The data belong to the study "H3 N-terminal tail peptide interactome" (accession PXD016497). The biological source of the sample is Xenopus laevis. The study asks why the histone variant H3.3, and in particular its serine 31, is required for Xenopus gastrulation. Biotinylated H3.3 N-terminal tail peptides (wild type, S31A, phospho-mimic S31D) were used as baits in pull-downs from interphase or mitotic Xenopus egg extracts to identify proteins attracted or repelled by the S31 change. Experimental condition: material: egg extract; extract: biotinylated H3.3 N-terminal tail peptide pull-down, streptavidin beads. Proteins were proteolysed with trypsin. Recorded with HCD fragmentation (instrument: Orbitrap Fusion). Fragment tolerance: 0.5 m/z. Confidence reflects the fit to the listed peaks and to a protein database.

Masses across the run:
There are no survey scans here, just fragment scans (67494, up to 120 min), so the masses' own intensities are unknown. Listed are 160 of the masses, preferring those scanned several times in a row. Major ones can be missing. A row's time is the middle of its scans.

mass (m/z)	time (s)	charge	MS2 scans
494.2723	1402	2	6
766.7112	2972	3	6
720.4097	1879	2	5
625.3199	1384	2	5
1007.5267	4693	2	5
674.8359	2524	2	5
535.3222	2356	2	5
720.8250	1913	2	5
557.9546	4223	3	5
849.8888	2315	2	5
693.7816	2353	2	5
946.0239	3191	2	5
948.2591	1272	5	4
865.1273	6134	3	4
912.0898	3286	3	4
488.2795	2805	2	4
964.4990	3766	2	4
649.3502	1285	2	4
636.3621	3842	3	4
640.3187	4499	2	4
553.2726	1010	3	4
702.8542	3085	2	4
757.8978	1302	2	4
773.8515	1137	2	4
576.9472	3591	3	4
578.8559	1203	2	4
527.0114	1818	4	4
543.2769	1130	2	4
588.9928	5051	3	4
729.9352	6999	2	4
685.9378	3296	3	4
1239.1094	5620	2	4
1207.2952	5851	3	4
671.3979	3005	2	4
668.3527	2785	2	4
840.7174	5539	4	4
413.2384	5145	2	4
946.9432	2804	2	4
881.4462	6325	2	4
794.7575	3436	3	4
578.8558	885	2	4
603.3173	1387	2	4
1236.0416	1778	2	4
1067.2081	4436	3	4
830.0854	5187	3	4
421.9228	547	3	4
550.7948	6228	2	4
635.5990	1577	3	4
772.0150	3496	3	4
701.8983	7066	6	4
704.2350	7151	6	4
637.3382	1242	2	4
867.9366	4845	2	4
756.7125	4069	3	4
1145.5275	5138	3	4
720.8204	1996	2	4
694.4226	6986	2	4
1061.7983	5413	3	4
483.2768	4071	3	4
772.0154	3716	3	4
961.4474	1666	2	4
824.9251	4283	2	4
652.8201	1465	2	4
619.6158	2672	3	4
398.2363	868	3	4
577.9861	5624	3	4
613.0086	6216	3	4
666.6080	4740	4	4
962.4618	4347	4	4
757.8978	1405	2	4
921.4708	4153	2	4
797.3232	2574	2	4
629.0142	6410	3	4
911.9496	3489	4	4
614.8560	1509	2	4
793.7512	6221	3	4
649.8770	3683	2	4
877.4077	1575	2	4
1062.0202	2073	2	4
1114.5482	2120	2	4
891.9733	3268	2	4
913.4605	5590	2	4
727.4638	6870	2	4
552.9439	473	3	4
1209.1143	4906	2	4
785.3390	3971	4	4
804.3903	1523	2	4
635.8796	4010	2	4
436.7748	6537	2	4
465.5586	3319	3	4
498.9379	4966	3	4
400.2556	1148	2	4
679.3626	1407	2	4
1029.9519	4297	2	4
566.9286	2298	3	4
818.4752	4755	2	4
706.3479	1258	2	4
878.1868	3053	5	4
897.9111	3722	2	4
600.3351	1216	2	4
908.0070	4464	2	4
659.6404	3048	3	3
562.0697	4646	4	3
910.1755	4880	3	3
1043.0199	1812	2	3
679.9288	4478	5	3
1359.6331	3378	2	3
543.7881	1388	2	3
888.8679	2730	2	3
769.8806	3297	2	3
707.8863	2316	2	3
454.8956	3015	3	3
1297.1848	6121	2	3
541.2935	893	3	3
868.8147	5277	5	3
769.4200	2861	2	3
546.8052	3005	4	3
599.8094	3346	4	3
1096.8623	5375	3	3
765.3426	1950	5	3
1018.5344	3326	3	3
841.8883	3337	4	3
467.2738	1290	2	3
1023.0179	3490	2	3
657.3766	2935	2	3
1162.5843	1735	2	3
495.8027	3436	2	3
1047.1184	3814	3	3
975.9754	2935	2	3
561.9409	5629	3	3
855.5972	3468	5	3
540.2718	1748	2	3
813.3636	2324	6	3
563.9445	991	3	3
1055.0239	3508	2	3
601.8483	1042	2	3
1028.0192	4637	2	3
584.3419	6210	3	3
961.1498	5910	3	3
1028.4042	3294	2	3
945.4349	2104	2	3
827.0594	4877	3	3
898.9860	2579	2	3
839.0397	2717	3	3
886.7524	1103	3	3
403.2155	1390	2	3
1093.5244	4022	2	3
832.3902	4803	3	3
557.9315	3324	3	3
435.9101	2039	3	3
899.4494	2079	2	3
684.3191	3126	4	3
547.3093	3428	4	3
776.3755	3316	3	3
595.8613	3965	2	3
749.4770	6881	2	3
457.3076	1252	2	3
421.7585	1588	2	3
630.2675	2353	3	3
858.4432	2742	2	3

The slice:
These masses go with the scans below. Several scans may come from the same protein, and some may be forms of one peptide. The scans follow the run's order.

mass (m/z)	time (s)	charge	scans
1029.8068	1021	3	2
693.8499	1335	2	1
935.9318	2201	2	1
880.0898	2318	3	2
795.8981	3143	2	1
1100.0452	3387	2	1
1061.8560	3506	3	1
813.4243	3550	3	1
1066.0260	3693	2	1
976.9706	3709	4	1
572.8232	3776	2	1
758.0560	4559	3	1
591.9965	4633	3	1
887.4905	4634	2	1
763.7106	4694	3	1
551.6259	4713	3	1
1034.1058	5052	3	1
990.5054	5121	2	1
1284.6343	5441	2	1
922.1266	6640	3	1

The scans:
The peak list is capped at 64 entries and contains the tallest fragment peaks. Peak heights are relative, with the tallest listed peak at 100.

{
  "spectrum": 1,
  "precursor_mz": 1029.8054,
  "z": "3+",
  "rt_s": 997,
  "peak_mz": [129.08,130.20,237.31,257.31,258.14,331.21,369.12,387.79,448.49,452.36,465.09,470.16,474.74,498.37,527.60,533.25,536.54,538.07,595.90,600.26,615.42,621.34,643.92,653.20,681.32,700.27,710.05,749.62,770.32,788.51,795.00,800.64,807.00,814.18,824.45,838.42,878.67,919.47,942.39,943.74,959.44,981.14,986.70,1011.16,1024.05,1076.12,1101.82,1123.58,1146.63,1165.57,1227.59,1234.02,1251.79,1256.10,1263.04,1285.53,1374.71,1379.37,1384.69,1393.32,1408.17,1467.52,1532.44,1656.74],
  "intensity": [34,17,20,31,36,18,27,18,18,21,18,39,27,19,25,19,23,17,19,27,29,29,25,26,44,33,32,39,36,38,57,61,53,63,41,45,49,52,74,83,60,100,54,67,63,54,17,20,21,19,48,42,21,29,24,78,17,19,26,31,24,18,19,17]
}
Ions assigned: no assignments
Shortlist: no reliable match

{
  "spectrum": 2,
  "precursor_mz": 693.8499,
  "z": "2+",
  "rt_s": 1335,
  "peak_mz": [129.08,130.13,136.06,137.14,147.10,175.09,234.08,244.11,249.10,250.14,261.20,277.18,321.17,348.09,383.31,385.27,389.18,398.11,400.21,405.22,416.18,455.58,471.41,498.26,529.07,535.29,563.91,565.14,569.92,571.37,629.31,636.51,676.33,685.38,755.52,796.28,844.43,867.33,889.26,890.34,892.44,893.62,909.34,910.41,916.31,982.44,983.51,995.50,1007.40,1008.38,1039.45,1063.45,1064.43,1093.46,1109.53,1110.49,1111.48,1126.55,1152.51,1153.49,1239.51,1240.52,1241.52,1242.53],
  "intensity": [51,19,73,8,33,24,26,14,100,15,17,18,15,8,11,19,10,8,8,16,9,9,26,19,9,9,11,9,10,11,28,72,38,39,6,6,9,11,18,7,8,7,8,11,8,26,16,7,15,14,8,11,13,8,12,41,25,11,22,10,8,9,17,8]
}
Ions assigned: y12 2+ 636.51, y1-H2O 129.08, y1 147.10, b9 982.44, b4 498.26, b3 385.27, y9 889.26, y2 261.20, b9 13C 983.51, y4 405.22, y2-NH3 244.11, b11-NH3 1109.53, b11 2+ 563.91, b8 867.33, b11 1126.55, b12 1240.52, b10 1039.45, y3 348.09, y9 13C 890.34
Shortlist:
* DIRIPTGNDGSNK | high, 95%
Source protein: Nucleolin (ncl.S, Q06459)

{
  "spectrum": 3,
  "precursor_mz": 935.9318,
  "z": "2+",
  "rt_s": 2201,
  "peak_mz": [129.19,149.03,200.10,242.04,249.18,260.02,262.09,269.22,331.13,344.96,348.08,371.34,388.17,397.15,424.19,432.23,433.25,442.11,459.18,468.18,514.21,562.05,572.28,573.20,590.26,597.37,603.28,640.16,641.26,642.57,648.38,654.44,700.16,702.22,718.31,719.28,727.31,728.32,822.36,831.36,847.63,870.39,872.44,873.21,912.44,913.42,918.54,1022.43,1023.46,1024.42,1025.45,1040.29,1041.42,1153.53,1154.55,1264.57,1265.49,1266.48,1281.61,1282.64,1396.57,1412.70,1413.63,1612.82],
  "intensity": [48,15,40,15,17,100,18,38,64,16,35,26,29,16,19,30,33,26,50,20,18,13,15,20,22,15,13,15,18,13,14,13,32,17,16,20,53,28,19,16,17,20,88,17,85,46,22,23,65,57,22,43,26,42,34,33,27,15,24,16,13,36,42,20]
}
Ions assigned: b2 260.02, y9 912.44, y10-NH3 1023.46, b3 331.13, y7 727.31, b4 459.18, y9 13C 913.42, y10 1040.29, y11 1153.53, y2 269.22, y13 1412.70, y11 13C 1154.55, y12-NH3 1264.57, y7 13C 728.32, y12-NH3 13C 1265.49, y10 13C 1041.42, b4-NH3 442.11, y12 1281.61, y10-H2O 1022.43, b5 590.26, b5-NH3 573.20, y16 2+ or b16 2+ 870.39, y4 468.18, y12 2+ 641.26, b6 718.31, y3 397.15, y12 13C 1282.64, b7 831.36, y6 640.16, b2-H2O 242.04, b5-H2O 572.28
Shortlist:
* MQAQMQIQGQSGDAQHL | very high, 99%
Source protein: Septin-2A (sept2-a, Q9DE33)

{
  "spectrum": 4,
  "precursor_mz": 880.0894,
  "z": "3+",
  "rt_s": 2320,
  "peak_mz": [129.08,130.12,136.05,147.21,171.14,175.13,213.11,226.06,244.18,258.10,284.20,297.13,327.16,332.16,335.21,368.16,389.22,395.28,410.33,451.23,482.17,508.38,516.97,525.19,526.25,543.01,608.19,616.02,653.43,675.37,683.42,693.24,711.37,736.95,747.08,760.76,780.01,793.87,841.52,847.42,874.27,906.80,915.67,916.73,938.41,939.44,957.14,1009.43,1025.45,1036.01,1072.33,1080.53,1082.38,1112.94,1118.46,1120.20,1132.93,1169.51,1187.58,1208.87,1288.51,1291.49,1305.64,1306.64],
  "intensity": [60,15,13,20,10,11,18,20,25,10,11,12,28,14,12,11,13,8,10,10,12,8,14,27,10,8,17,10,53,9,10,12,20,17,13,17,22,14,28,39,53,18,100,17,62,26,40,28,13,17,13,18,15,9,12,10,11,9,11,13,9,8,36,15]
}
Ions assigned: y17 2+ 915.67, y8 938.41, y1-H2O 129.08, precursor-H2O 3+ 874.27, y12 2+ 653.43, y18-H3PO4 2+ 957.14, precursor-H3PO4 3+ 847.42, y12 1305.64, y7 841.52, y9 1009.43, y8 13C 939.44, b14 2+ or y21 3+ 780.01, b7-H3PO4 711.37, y1 147.21, y10 or b20 2+ 1080.53, b2-H2O 213.11, y14 2+ 760.76, y12 13C 1306.64, y3 332.16, y5 2+ 297.13, b5-H2O 482.17, b10 1118.46, b3-H2O 284.20, b11-H2O 1187.58, y2-NH3 258.10, y21 2+ 1169.51
Shortlist:
* ETAPTKT[+79.9663]PPDSKPQAAPTFNFGQK | moderate, 75%
* ETAPT[+79.9663]KTPPDSKPQAAPTFNFGQK | very low, 10%
* ET[+79.9663]APTKTPPDSKPQAAPTFNFGQK | very low, 10%
Source protein: Nuclear pore complex protein Nup50 (nup50.S, Q6DCU3)

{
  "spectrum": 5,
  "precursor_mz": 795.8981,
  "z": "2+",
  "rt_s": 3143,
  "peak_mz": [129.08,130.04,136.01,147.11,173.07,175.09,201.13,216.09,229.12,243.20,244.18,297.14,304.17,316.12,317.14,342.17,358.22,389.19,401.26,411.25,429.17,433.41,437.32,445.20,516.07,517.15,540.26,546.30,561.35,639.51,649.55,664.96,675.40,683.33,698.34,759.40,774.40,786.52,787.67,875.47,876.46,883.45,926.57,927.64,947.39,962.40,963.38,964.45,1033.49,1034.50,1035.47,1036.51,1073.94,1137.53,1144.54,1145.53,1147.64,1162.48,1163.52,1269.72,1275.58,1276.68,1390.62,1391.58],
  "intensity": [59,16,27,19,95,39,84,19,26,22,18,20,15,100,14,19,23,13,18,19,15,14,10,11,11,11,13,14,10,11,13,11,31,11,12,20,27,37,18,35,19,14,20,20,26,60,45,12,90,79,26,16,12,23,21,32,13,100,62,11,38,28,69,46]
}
Ions assigned: y10 1162.48, b3 316.12, a2 173.07, y9 1033.49, b2 201.13, y12 1390.62, y10 13C 1163.52, y8 962.40, y12 13C 1391.58, y8 13C 963.38, y1 175.09, y11 1275.58, precursor-H2O 2+ 786.52, y7 875.47, y10-NH3 1145.53, y5 675.40, y11 13C 1276.68, y6 774.40, y10-H2O 1144.54, b4-H2O 411.25, y7 13C 876.46, a4 401.26, b4 429.17, y2 304.17, y4 546.30, b5-H2O 540.26, b7-H2O 698.34, y9 2+ 517.15
Shortlist:
* TVDIEASTVEIEER | very high, 99%
Source protein: Septin-2A (sept2-a, Q9DE33)

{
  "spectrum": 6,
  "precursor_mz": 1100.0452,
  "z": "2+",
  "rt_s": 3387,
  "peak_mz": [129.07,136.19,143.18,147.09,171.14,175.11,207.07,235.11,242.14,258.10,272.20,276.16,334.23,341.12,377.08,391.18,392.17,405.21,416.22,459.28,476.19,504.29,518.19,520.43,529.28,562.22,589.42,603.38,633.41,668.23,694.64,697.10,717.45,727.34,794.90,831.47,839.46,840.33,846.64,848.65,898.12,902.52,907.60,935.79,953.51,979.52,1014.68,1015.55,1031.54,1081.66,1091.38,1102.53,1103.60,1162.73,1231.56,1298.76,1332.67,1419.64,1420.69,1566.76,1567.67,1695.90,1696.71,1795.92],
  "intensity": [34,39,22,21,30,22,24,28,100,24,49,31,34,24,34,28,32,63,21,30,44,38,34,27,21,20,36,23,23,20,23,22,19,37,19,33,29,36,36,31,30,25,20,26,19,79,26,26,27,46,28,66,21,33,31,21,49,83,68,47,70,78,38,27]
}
Ions assigned: b3 242.14, y13 1419.64, y17 2+ 979.52, y15 1695.90, y13 13C 1420.69, y10 1102.53, y3 or b4 405.21, y12 1332.67, y14 1566.76, imm(Y) 136.19, y15 13C 1696.71, b5 504.29, y5 589.42, y4 518.19, y1-H2O 129.07, y7 831.47, y2 276.16, y15 2+ 848.65, y11 1231.56, b2 171.14, y16 2+ or b17 2+ 898.12, a8 839.46, precursor-H2O 2+ 1091.38, y9 1031.54, y8 902.52, y2-H2O 258.10, b6 633.41, a2 143.18, y10 13C 1103.60, y1 147.09, y6 717.45
Shortlist:
* GIAYVEFSTEAEANKALEEK | very high, 99%
Source protein: Nucleolin (ncl.S, Q06459)

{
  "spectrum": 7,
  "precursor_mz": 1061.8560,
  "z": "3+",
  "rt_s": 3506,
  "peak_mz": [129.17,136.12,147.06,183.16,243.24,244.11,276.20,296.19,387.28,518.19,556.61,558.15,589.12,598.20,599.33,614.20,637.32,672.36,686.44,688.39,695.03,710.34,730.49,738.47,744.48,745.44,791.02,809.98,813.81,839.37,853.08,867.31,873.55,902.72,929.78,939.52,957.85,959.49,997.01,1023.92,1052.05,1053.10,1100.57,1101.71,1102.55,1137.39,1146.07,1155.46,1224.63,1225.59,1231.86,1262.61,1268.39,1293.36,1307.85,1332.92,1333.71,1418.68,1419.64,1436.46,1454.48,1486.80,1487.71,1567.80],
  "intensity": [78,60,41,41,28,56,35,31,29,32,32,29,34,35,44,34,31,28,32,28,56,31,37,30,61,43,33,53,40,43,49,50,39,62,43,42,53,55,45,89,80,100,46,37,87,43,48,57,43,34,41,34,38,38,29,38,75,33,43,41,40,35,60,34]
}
Ions assigned: y29 3+ 1023.92, y10 1102.55, y1-H2O 129.17, y8 902.72, b15 2+ 744.48, imm(Y) 136.12, b15 1487.71, b14 2+ 695.03, y16 3+ 599.33, y13 1419.64, y27 2+ 1436.46, y1 147.06, a2 183.16, b28 2+ 1454.48, y12 or b26 2+ 1332.92, y24 2+ 1293.36, y2 276.20, y28 2+ 1486.80, b6 598.20, y5 589.12, y4 518.19, y3-H2O 387.28
Shortlist:
* IPTGNDGSNKGIAYVEFSTEAEANKALEEK at M+1 | very high, 99%
Source protein: Nucleolin (ncl.S, Q06459)

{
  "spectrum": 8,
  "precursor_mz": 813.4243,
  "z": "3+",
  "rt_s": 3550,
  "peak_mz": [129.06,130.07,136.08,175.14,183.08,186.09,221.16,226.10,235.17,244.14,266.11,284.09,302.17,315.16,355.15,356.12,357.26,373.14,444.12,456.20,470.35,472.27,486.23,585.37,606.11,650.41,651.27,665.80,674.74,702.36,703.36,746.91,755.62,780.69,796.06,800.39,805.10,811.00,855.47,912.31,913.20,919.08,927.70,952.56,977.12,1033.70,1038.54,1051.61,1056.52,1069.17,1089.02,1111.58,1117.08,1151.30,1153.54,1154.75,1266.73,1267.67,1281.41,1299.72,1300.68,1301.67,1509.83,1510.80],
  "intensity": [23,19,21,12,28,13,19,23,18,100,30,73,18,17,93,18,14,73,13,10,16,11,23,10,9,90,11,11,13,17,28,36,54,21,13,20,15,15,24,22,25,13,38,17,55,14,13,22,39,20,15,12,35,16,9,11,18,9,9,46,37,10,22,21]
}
Ions assigned: y2 244.14, b4-H2O 355.15, y12 2+ 650.41, b4 373.14, b3-H2O 284.09, y18 2+ 977.12, y14 2+ 755.62, y12 1299.72, y12 13C 1300.68, b2-H2O 183.08, b5 486.23, y2-H2O 226.10, y1-H2O 129.06, y14 1509.83, y14 13C 1510.80, b8 800.39, y20 2+ 1069.17, b3 302.17, b4-H2O 13C 356.12, y15-H2O 2+ 811.00, b21-H2O 2+ 1089.02, y3 357.26, y19 2+ 1033.70
Shortlist:
* [+42.0106]-ASTAIENAEPIPSDCKGNLKIPK | very high, 99%
Source protein: Density-regulated protein (denr.S, A0A8J0U9Y7)

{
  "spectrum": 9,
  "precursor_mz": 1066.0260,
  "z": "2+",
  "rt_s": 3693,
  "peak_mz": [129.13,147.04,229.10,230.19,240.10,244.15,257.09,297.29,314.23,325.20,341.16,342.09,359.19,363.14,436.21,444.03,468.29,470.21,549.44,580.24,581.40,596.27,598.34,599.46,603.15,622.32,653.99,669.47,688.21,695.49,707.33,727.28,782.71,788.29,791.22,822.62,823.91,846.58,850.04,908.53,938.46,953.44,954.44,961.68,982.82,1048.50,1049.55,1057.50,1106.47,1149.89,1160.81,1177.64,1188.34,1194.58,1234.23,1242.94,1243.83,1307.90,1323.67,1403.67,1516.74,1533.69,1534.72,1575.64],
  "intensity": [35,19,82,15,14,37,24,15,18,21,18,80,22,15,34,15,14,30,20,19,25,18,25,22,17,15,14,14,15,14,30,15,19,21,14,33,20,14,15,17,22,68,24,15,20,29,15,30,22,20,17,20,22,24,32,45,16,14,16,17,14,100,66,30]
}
Ions assigned: y14 1533.69, b2 229.10, b3 342.09, y9 953.44, y14 13C 1534.72, y1-H2O 129.13, y15-H2O 2+ 822.62, b4 470.21, b9-NH3 or y10-H2O 1048.50, b5-NH3 581.40, b5 598.34, y9 13C 954.44, y11 1194.58, b3-NH3 325.20, y11-NH3 1177.64, b5-H2O 580.24, y1 147.04, a3 314.23, y5 596.27, b13-NH3 1403.67, y12 1323.67, b6 695.49, y14-NH3 1516.74
Shortlist:
* NNIQQPLEQLGNADNFTSK | very high, 99%
Source protein: Wings apart-like protein homolog (wapl.S, A0A8J0U1Y2)

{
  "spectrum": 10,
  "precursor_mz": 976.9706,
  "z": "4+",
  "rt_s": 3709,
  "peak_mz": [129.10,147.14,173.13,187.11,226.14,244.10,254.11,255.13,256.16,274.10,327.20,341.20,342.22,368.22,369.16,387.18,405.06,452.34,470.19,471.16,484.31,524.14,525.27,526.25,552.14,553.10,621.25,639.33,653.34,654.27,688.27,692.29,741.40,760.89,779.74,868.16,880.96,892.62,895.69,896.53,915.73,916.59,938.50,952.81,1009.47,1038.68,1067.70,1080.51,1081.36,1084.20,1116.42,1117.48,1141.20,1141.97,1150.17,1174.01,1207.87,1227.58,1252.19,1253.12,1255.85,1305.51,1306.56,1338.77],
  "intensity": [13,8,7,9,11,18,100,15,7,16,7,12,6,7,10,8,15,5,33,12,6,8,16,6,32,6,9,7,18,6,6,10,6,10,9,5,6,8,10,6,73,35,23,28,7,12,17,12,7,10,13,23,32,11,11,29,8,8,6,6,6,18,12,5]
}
Ions assigned: y17 2+ 915.73, y8 2+ 470.19, y32-H3PO4 3+ 1141.20, precursor-H3PO4 4+ 952.81, y8 938.50, y12 1305.51, y12 2+ 653.34, b3 274.10, y1-H2O 129.10, y30 3+ 1116.42, y12 13C 1306.56, b19 2+ 1038.68, y10 1080.51, y31 3+ 1150.17, y14 2+ 760.89, b4-H2O 369.16, b2 187.11, y21 3+ 779.74, b23-H2O 2+ 1227.58, y1 147.14, b4 387.18, y10 13C 1081.36, y9 1009.47, b7-H2O 688.27
Shortlist:
* ADSIATFSFGNRETAPTKT[+79.9663]PPDSKPQAAPTFNFGQK | very low, 25%
* ADSIAT[+79.9663]FSFGNRETAPTKTPPDSKPQAAPTFNFGQK | very low, 25%
* ADSIATFS[+79.9663]FGNRETAPTKTPPDSKPQAAPTFNFGQK | very low, 10%
* ADSIATFSFGNRETAPT[+79.9663]KTPPDSKPQAAPTFNFGQK | very low, 10%
* something else | very low, 30%
Source protein: Nuclear pore complex protein Nup50 (nup50.S, Q6DCU3), if the peptide is right

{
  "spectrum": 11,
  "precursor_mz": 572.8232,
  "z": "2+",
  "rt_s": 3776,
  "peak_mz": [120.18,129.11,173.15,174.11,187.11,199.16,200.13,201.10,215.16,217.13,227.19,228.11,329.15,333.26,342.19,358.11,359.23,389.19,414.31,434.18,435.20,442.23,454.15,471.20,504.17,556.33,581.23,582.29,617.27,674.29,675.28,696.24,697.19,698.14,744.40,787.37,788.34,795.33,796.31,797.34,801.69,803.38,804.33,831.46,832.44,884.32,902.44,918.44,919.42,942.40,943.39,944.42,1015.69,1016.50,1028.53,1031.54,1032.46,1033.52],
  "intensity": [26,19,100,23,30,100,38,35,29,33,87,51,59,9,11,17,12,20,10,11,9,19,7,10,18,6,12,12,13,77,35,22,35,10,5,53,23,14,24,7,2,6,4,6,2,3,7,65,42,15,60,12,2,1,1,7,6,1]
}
Ions assigned: a2 199.16, b2 227.19, y7 674.29, y9 918.44, y8 787.37, y9 13C 919.42, y7 13C 675.28, y2-NH3 187.11, y8 13C 788.34, y4 389.19, y1-H2O 129.11, y5 504.17, b3 358.11, y6 617.27, b4 471.20, y10 1031.54, b4-NH3 454.15
Shortlist:
* LLMLGLDNAGK | very high, 99%
Source protein: ADP-ribosylation factor-like protein 2 (arl2.L, Q5HZL3)

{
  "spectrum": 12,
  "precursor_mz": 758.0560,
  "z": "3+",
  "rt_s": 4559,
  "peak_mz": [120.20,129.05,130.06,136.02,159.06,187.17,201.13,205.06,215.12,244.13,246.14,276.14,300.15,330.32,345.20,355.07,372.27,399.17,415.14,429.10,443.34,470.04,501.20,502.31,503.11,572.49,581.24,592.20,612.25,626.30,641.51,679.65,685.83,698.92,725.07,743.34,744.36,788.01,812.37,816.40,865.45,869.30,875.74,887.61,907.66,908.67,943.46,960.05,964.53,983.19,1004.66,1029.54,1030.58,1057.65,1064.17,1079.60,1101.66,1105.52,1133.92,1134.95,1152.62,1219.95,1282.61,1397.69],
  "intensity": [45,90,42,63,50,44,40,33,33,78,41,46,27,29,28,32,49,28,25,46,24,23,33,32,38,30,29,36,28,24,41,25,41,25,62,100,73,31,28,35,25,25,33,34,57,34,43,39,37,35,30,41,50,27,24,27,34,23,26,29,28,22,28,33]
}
Ions assigned: no assignments
Shortlist: unassigned

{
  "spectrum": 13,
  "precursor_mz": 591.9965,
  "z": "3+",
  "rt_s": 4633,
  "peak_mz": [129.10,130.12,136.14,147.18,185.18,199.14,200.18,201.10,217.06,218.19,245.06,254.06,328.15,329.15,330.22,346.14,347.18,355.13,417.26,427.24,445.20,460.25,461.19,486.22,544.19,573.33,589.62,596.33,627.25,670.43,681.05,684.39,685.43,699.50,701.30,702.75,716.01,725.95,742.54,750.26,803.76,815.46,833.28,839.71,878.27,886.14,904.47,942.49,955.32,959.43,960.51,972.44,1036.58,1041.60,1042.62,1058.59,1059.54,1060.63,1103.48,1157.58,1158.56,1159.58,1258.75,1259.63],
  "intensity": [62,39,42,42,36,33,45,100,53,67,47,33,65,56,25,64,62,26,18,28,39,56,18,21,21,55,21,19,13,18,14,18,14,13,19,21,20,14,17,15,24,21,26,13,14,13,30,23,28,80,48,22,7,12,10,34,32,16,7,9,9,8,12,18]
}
Ions assigned: y2-NH3 201.10, y9 or b10 959.43, y2 218.19, y1-H2O 129.10, y3 347.18, y4 460.25, y5 573.33, y2-H2O 200.18, y1 147.18, y10 1058.59, y9-NH3 942.49, y7 or b8 815.46, y6 701.30, y4 13C 461.19, y6-NH3 684.39, y12 1258.75, y11 1157.58
Shortlist:
* ASIPFTVVGSNQLIEAK | very high, 99%
Source protein: Septin-2A (sept2-a, Q9DE33) (or a close relative)

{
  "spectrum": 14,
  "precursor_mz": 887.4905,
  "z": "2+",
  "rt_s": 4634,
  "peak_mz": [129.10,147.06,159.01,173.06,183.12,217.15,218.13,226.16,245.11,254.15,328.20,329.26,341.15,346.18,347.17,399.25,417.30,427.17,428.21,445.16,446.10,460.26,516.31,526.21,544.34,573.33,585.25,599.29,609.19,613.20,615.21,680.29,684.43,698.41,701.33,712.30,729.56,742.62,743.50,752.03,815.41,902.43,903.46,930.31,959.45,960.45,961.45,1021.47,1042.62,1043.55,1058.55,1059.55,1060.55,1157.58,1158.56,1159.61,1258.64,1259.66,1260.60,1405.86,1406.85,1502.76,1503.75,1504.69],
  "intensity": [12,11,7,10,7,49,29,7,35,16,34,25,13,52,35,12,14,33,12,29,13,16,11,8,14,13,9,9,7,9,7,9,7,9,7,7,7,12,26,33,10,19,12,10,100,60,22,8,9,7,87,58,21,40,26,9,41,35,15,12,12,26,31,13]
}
Same neutral mass as scan 13, at another charge and at about the same time. Recurring here: scan 13's y2, y3, y4, y5, y6, y10, y11 and y12.
Ions assigned: y9 959.45, y10 1058.55, y9 13C 960.45, y10 13C 1059.55, y12 1258.64, y11 1157.58, y12 13C 1259.66, y3 347.17, y14 2+ 752.03, y2 218.13, y11 13C 1158.56, y14 1502.76, y8 902.43, y4 460.26, b3-H2O 254.15, y5 573.33, a4 341.15, y8 13C 903.46, y13 13C 1406.85, y13 1405.86, y1-H2O 129.10, b5 516.31, y1 147.06, y7 or b8 815.41, b7-H2O 698.41, b6-H2O 599.29, b2 159.01, y6-NH3 684.43, y6 701.33
Shortlist:
* ASIPFTVVGSNQLIEAK | very high, 99%
Source protein: Septin-2A (sept2-a, Q9DE33) (or a close relative)

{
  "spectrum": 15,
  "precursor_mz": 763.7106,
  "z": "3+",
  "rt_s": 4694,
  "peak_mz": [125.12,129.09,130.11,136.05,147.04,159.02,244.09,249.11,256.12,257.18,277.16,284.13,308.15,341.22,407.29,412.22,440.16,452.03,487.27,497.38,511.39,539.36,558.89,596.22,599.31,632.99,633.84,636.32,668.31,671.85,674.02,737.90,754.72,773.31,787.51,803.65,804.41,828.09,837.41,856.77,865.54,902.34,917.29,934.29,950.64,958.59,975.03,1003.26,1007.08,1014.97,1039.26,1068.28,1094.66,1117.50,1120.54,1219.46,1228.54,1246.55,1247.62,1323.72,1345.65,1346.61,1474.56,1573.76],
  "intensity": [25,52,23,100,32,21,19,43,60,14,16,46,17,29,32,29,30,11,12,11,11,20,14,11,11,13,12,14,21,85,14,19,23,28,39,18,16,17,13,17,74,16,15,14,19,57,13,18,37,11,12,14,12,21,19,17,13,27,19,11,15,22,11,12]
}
Ions assigned: imm(Y) 136.05, y17 3+ 671.85, y15 2+ 865.54, y16 2+ 958.59, y1-H2O 129.09, a2 249.11, y13 2+ 787.51, y17 2+ 1007.08, y1 147.04, y3 407.29, y6 773.31, y10 1246.55, y9 1117.50, imm(W) 159.02, y10 13C 1247.62, y12 2+ 737.90, y7 902.34, b2 277.16, y11 1345.65, y5 636.32, y10-H2O 1228.54, y13 1573.76, y12 1474.56, b5-H2O 599.31
Shortlist:
* LYPWGVVEVENTEHNDFLK | very high, 99%
Source protein: Septin-2A (sept2-a, Q9DE33)

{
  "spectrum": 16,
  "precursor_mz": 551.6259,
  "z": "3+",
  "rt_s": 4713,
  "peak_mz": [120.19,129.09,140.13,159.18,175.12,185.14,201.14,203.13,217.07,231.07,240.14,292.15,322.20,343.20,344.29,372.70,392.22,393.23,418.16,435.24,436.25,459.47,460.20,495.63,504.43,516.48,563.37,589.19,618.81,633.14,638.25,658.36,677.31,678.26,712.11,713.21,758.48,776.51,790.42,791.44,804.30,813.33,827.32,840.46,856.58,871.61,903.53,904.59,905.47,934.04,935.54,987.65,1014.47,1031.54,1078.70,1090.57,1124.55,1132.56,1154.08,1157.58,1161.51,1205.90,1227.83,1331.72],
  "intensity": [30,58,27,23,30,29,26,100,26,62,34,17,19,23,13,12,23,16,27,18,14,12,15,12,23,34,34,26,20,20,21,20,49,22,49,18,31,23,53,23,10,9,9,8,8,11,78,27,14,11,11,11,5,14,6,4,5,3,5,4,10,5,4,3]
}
Ions assigned: a2 203.13, y7 903.53, b2 231.07, y6 790.42, y5 677.31, y11 2+ 712.11, y8 2+ 516.48, y4 563.37, y1 175.12, imm(F) 120.19, y7 13C 904.59, y3-NH3 418.16, y12 2+ 776.51, y6 13C 791.44, y5 13C 678.26, y10 2+ 638.25, y2 322.20, y3 435.24, y8 1031.54, b9 1090.57, b11 1331.72
Shortlist:
* TEFDEKLLNQIFR | very high, 99%
Source protein: E3 ubiquitin/ISG15 ligase TRIM25 isoform X1 (trim25.S, A0A1L8END8)

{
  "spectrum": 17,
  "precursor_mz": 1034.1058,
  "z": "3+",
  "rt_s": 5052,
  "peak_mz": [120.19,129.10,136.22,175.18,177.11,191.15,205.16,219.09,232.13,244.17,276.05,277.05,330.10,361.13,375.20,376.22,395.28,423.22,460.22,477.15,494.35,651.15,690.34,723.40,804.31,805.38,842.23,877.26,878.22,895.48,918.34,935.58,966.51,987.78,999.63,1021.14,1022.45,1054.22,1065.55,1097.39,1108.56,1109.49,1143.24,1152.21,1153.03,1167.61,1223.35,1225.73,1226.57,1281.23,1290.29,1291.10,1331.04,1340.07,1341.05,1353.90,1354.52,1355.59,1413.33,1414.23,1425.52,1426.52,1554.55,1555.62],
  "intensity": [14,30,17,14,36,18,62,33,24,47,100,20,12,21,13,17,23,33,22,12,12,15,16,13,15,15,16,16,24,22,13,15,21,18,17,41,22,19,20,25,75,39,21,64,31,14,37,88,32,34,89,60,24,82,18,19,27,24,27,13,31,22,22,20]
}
Ions assigned: b3 276.05, y23 2+ 1290.29, y22 2+ 1225.73, y10 or y20 2+ 1108.56, y21 2+ 1152.21, b2 205.16, y9 1021.14, y11 1223.35, a2 177.11, b4 423.22, y13 1425.52, y12 1354.52, y25 2+ 1413.33, y2 232.13, y12 13C 1355.59, a4 395.28, y14 1554.55, y4 460.22, y13 13C 1426.52, y3 361.13, y14 13C 1555.62, y18 2+ 999.63, y6 690.34, y15 2+ 842.23, y16 2+ 877.26, y7 804.31, b6 651.15, imm(F) 120.19, y1 175.18, y8 918.34, a5 494.35
Shortlist:
* GFAFVEFSSMEDAKEAMDSCNNTEVEGR | very high, 99%
Source protein: Nucleolin (ncl.S, Q06459)

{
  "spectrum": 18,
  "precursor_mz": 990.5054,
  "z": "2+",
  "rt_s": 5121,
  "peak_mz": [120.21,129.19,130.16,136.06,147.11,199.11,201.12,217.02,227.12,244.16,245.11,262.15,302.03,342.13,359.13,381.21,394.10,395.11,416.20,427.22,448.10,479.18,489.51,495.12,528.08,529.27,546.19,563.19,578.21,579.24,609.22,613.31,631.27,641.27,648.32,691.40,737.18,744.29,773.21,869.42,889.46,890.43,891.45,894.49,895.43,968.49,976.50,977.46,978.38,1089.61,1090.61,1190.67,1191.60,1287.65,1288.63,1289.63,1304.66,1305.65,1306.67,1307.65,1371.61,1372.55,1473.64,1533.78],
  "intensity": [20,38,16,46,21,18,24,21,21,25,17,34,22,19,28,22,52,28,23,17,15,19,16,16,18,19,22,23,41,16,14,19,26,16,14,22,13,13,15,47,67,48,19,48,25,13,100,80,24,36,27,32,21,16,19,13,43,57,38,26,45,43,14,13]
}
Ions assigned: y9 976.50, y8 889.46, y8 13C 890.43, y12 1304.66, y5 578.21, y10 1089.61, b2 262.15, y11 1190.67, y10 13C 1090.61, b2-H2O 244.16, b5 563.19, b3-NH3 302.03, y6 691.40, b5-NH3 546.19, y11 13C 1191.60, y1 147.11, y5 13C 579.24, y12-NH3 1287.65, b7-NH3 773.21, b4 448.10, a6 648.32
Shortlist:
* FNGEDINTISPTLGFNIK | very high, 99%
Source protein: ADP-ribosylation factor-like protein 2 (arl2.L, Q5HZL3)

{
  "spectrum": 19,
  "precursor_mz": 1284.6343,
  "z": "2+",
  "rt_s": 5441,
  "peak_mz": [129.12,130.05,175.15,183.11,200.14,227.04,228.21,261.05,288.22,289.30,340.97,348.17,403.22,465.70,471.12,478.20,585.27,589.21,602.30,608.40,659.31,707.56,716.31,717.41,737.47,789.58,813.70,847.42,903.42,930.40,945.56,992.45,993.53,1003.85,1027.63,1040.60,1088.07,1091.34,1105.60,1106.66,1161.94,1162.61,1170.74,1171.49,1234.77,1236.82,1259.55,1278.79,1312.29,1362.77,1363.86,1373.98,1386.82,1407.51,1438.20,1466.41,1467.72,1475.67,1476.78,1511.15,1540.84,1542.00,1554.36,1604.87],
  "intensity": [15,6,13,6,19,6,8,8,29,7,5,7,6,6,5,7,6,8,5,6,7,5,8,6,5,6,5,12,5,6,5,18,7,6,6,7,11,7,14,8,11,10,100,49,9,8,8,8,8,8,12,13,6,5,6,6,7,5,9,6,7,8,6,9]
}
Ions assigned: y20 2+ 1170.74, y2 288.22, a2 200.14, y8 992.45, y9 1105.60, y1 175.15, y10 1234.77, y13 1604.87, b2 228.21, y9 13C 1106.66, y6 716.31, y11 1362.77, b6-NH3 659.31, y8 13C 993.53, y18 2+ 1040.60, y3 403.22, y5-NH3 585.27, y12 1475.67, b9-H2O 945.56, y5 602.30, b4-NH3 471.12
Shortlist:
* NIPYSTSAEELQEIFENAKDIR at M+1 | very high, 99%
Source protein: Nucleolin (ncl.S, Q06459)

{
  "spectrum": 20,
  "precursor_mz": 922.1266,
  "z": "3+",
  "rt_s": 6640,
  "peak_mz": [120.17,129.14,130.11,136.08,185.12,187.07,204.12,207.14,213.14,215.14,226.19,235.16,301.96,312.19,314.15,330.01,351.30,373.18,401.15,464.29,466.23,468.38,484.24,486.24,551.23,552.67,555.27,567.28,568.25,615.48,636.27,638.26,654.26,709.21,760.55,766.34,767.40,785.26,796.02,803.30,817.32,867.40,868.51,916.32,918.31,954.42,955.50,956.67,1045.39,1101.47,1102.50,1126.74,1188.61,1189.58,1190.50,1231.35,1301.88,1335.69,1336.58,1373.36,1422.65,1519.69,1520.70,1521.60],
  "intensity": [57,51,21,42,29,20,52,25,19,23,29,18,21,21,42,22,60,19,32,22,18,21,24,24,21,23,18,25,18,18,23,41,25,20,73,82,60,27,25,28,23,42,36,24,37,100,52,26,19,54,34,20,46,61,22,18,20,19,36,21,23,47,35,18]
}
Ions assigned: y10 954.42, y8 766.34, y15 2+ 760.55, y3 351.30, imm(F) 120.17, y11 1101.47, y2 204.12, y10 13C 955.50, y1-H2O 129.14, y15 1519.69, y12 or y25 2+ 1188.61, y9 867.40, y6 638.26, y15 13C 1520.70, y11 13C 1102.50, b8 803.30, b8-H2O 785.26, y16 2+ 796.02, y14 1422.65, b2 215.14, y4 464.29, y5 551.23, y7 709.21, a2 or y2-NH3 187.07, y13 1335.69
Shortlist:
* VDSSTLSLIGSGGAPSFSFSTGASSLFGK | very high, 99%
Source protein: Nuclear pore complex protein Nup50 (nup50.S, Q6DCU3)

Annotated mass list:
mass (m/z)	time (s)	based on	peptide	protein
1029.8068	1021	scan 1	unassigned	-
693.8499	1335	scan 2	DIRIPTGNDGSNK	ncl.S
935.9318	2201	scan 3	MQAQMQIQGQSGDAQHL	sept2-a
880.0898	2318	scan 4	ETAPTKT[+79.9663]PPDSKPQAAPTFNFGQK (site uncertain)	nup50.S
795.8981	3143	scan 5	TVDIEASTVEIEER	sept2-a
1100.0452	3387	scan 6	GIAYVEFSTEAEANKALEEK	ncl.S
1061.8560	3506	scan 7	IPTGNDGSNKGIAYVEFSTEAEANKALEEK at M+1	ncl.S
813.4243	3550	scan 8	[+42.0106]-ASTAIENAEPIPSDCKGNLKIPK	denr.S
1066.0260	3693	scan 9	NNIQQPLEQLGNADNFTSK	wapl.S
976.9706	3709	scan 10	ADSIATFSFGNRETAPTKT[+79.9663]PPDSKPQAAPTFNFGQK (only a guess)	nup50.S, if the peptide is right
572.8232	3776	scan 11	LLMLGLDNAGK	arl2.L
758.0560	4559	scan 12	unassigned	-
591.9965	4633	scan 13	ASIPFTVVGSNQLIEAK	sept2-a (or a close relative)
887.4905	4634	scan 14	ASIPFTVVGSNQLIEAK	sept2-a (or a close relative)
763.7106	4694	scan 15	LYPWGVVEVENTEHNDFLK	sept2-a
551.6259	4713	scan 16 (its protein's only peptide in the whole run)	TEFDEKLLNQIFR	trim25.S (rests on one peptide)
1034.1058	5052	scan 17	GFAFVEFSSMEDAKEAMDSCNNTEVEGR	ncl.S
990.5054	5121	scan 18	FNGEDINTISPTLGFNIK	arl2.L
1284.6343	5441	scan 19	NIPYSTSAEELQEIFENAKDIR at M+1	ncl.S
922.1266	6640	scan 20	VDSSTLSLIGSGGAPSFSFSTGASSLFGK	nup50.S

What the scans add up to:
- Scans 2, 6, 7, 17 and 19: 5 peptides of Nucleolin (ncl.S, Q06459). These scans cover residues 382-433 and 503-530 of its 705 residues.
- Scans 3, 5, 13, 14 and 15: 4 peptides of Septin-2A (sept2-a, Q9DE33). These scans cover residues 77-90, 232-248, 256-274 and 340-356 of its 356 residues. 1 of the peptides could also come from a close relative.
- Scans 4 and 20: 2 peptides of Nuclear pore complex protein Nup50 (nup50.S, Q6DCU3). These scans cover residues 229-281 of its 436 residues. Scan 10 may belong here too.
- Scans 11 and 18: 2 peptides of ADP-ribosylation factor-like protein 2 (arl2.L, Q5HZL3). These scans cover residues 19-29 and 36-53 of its 184 residues.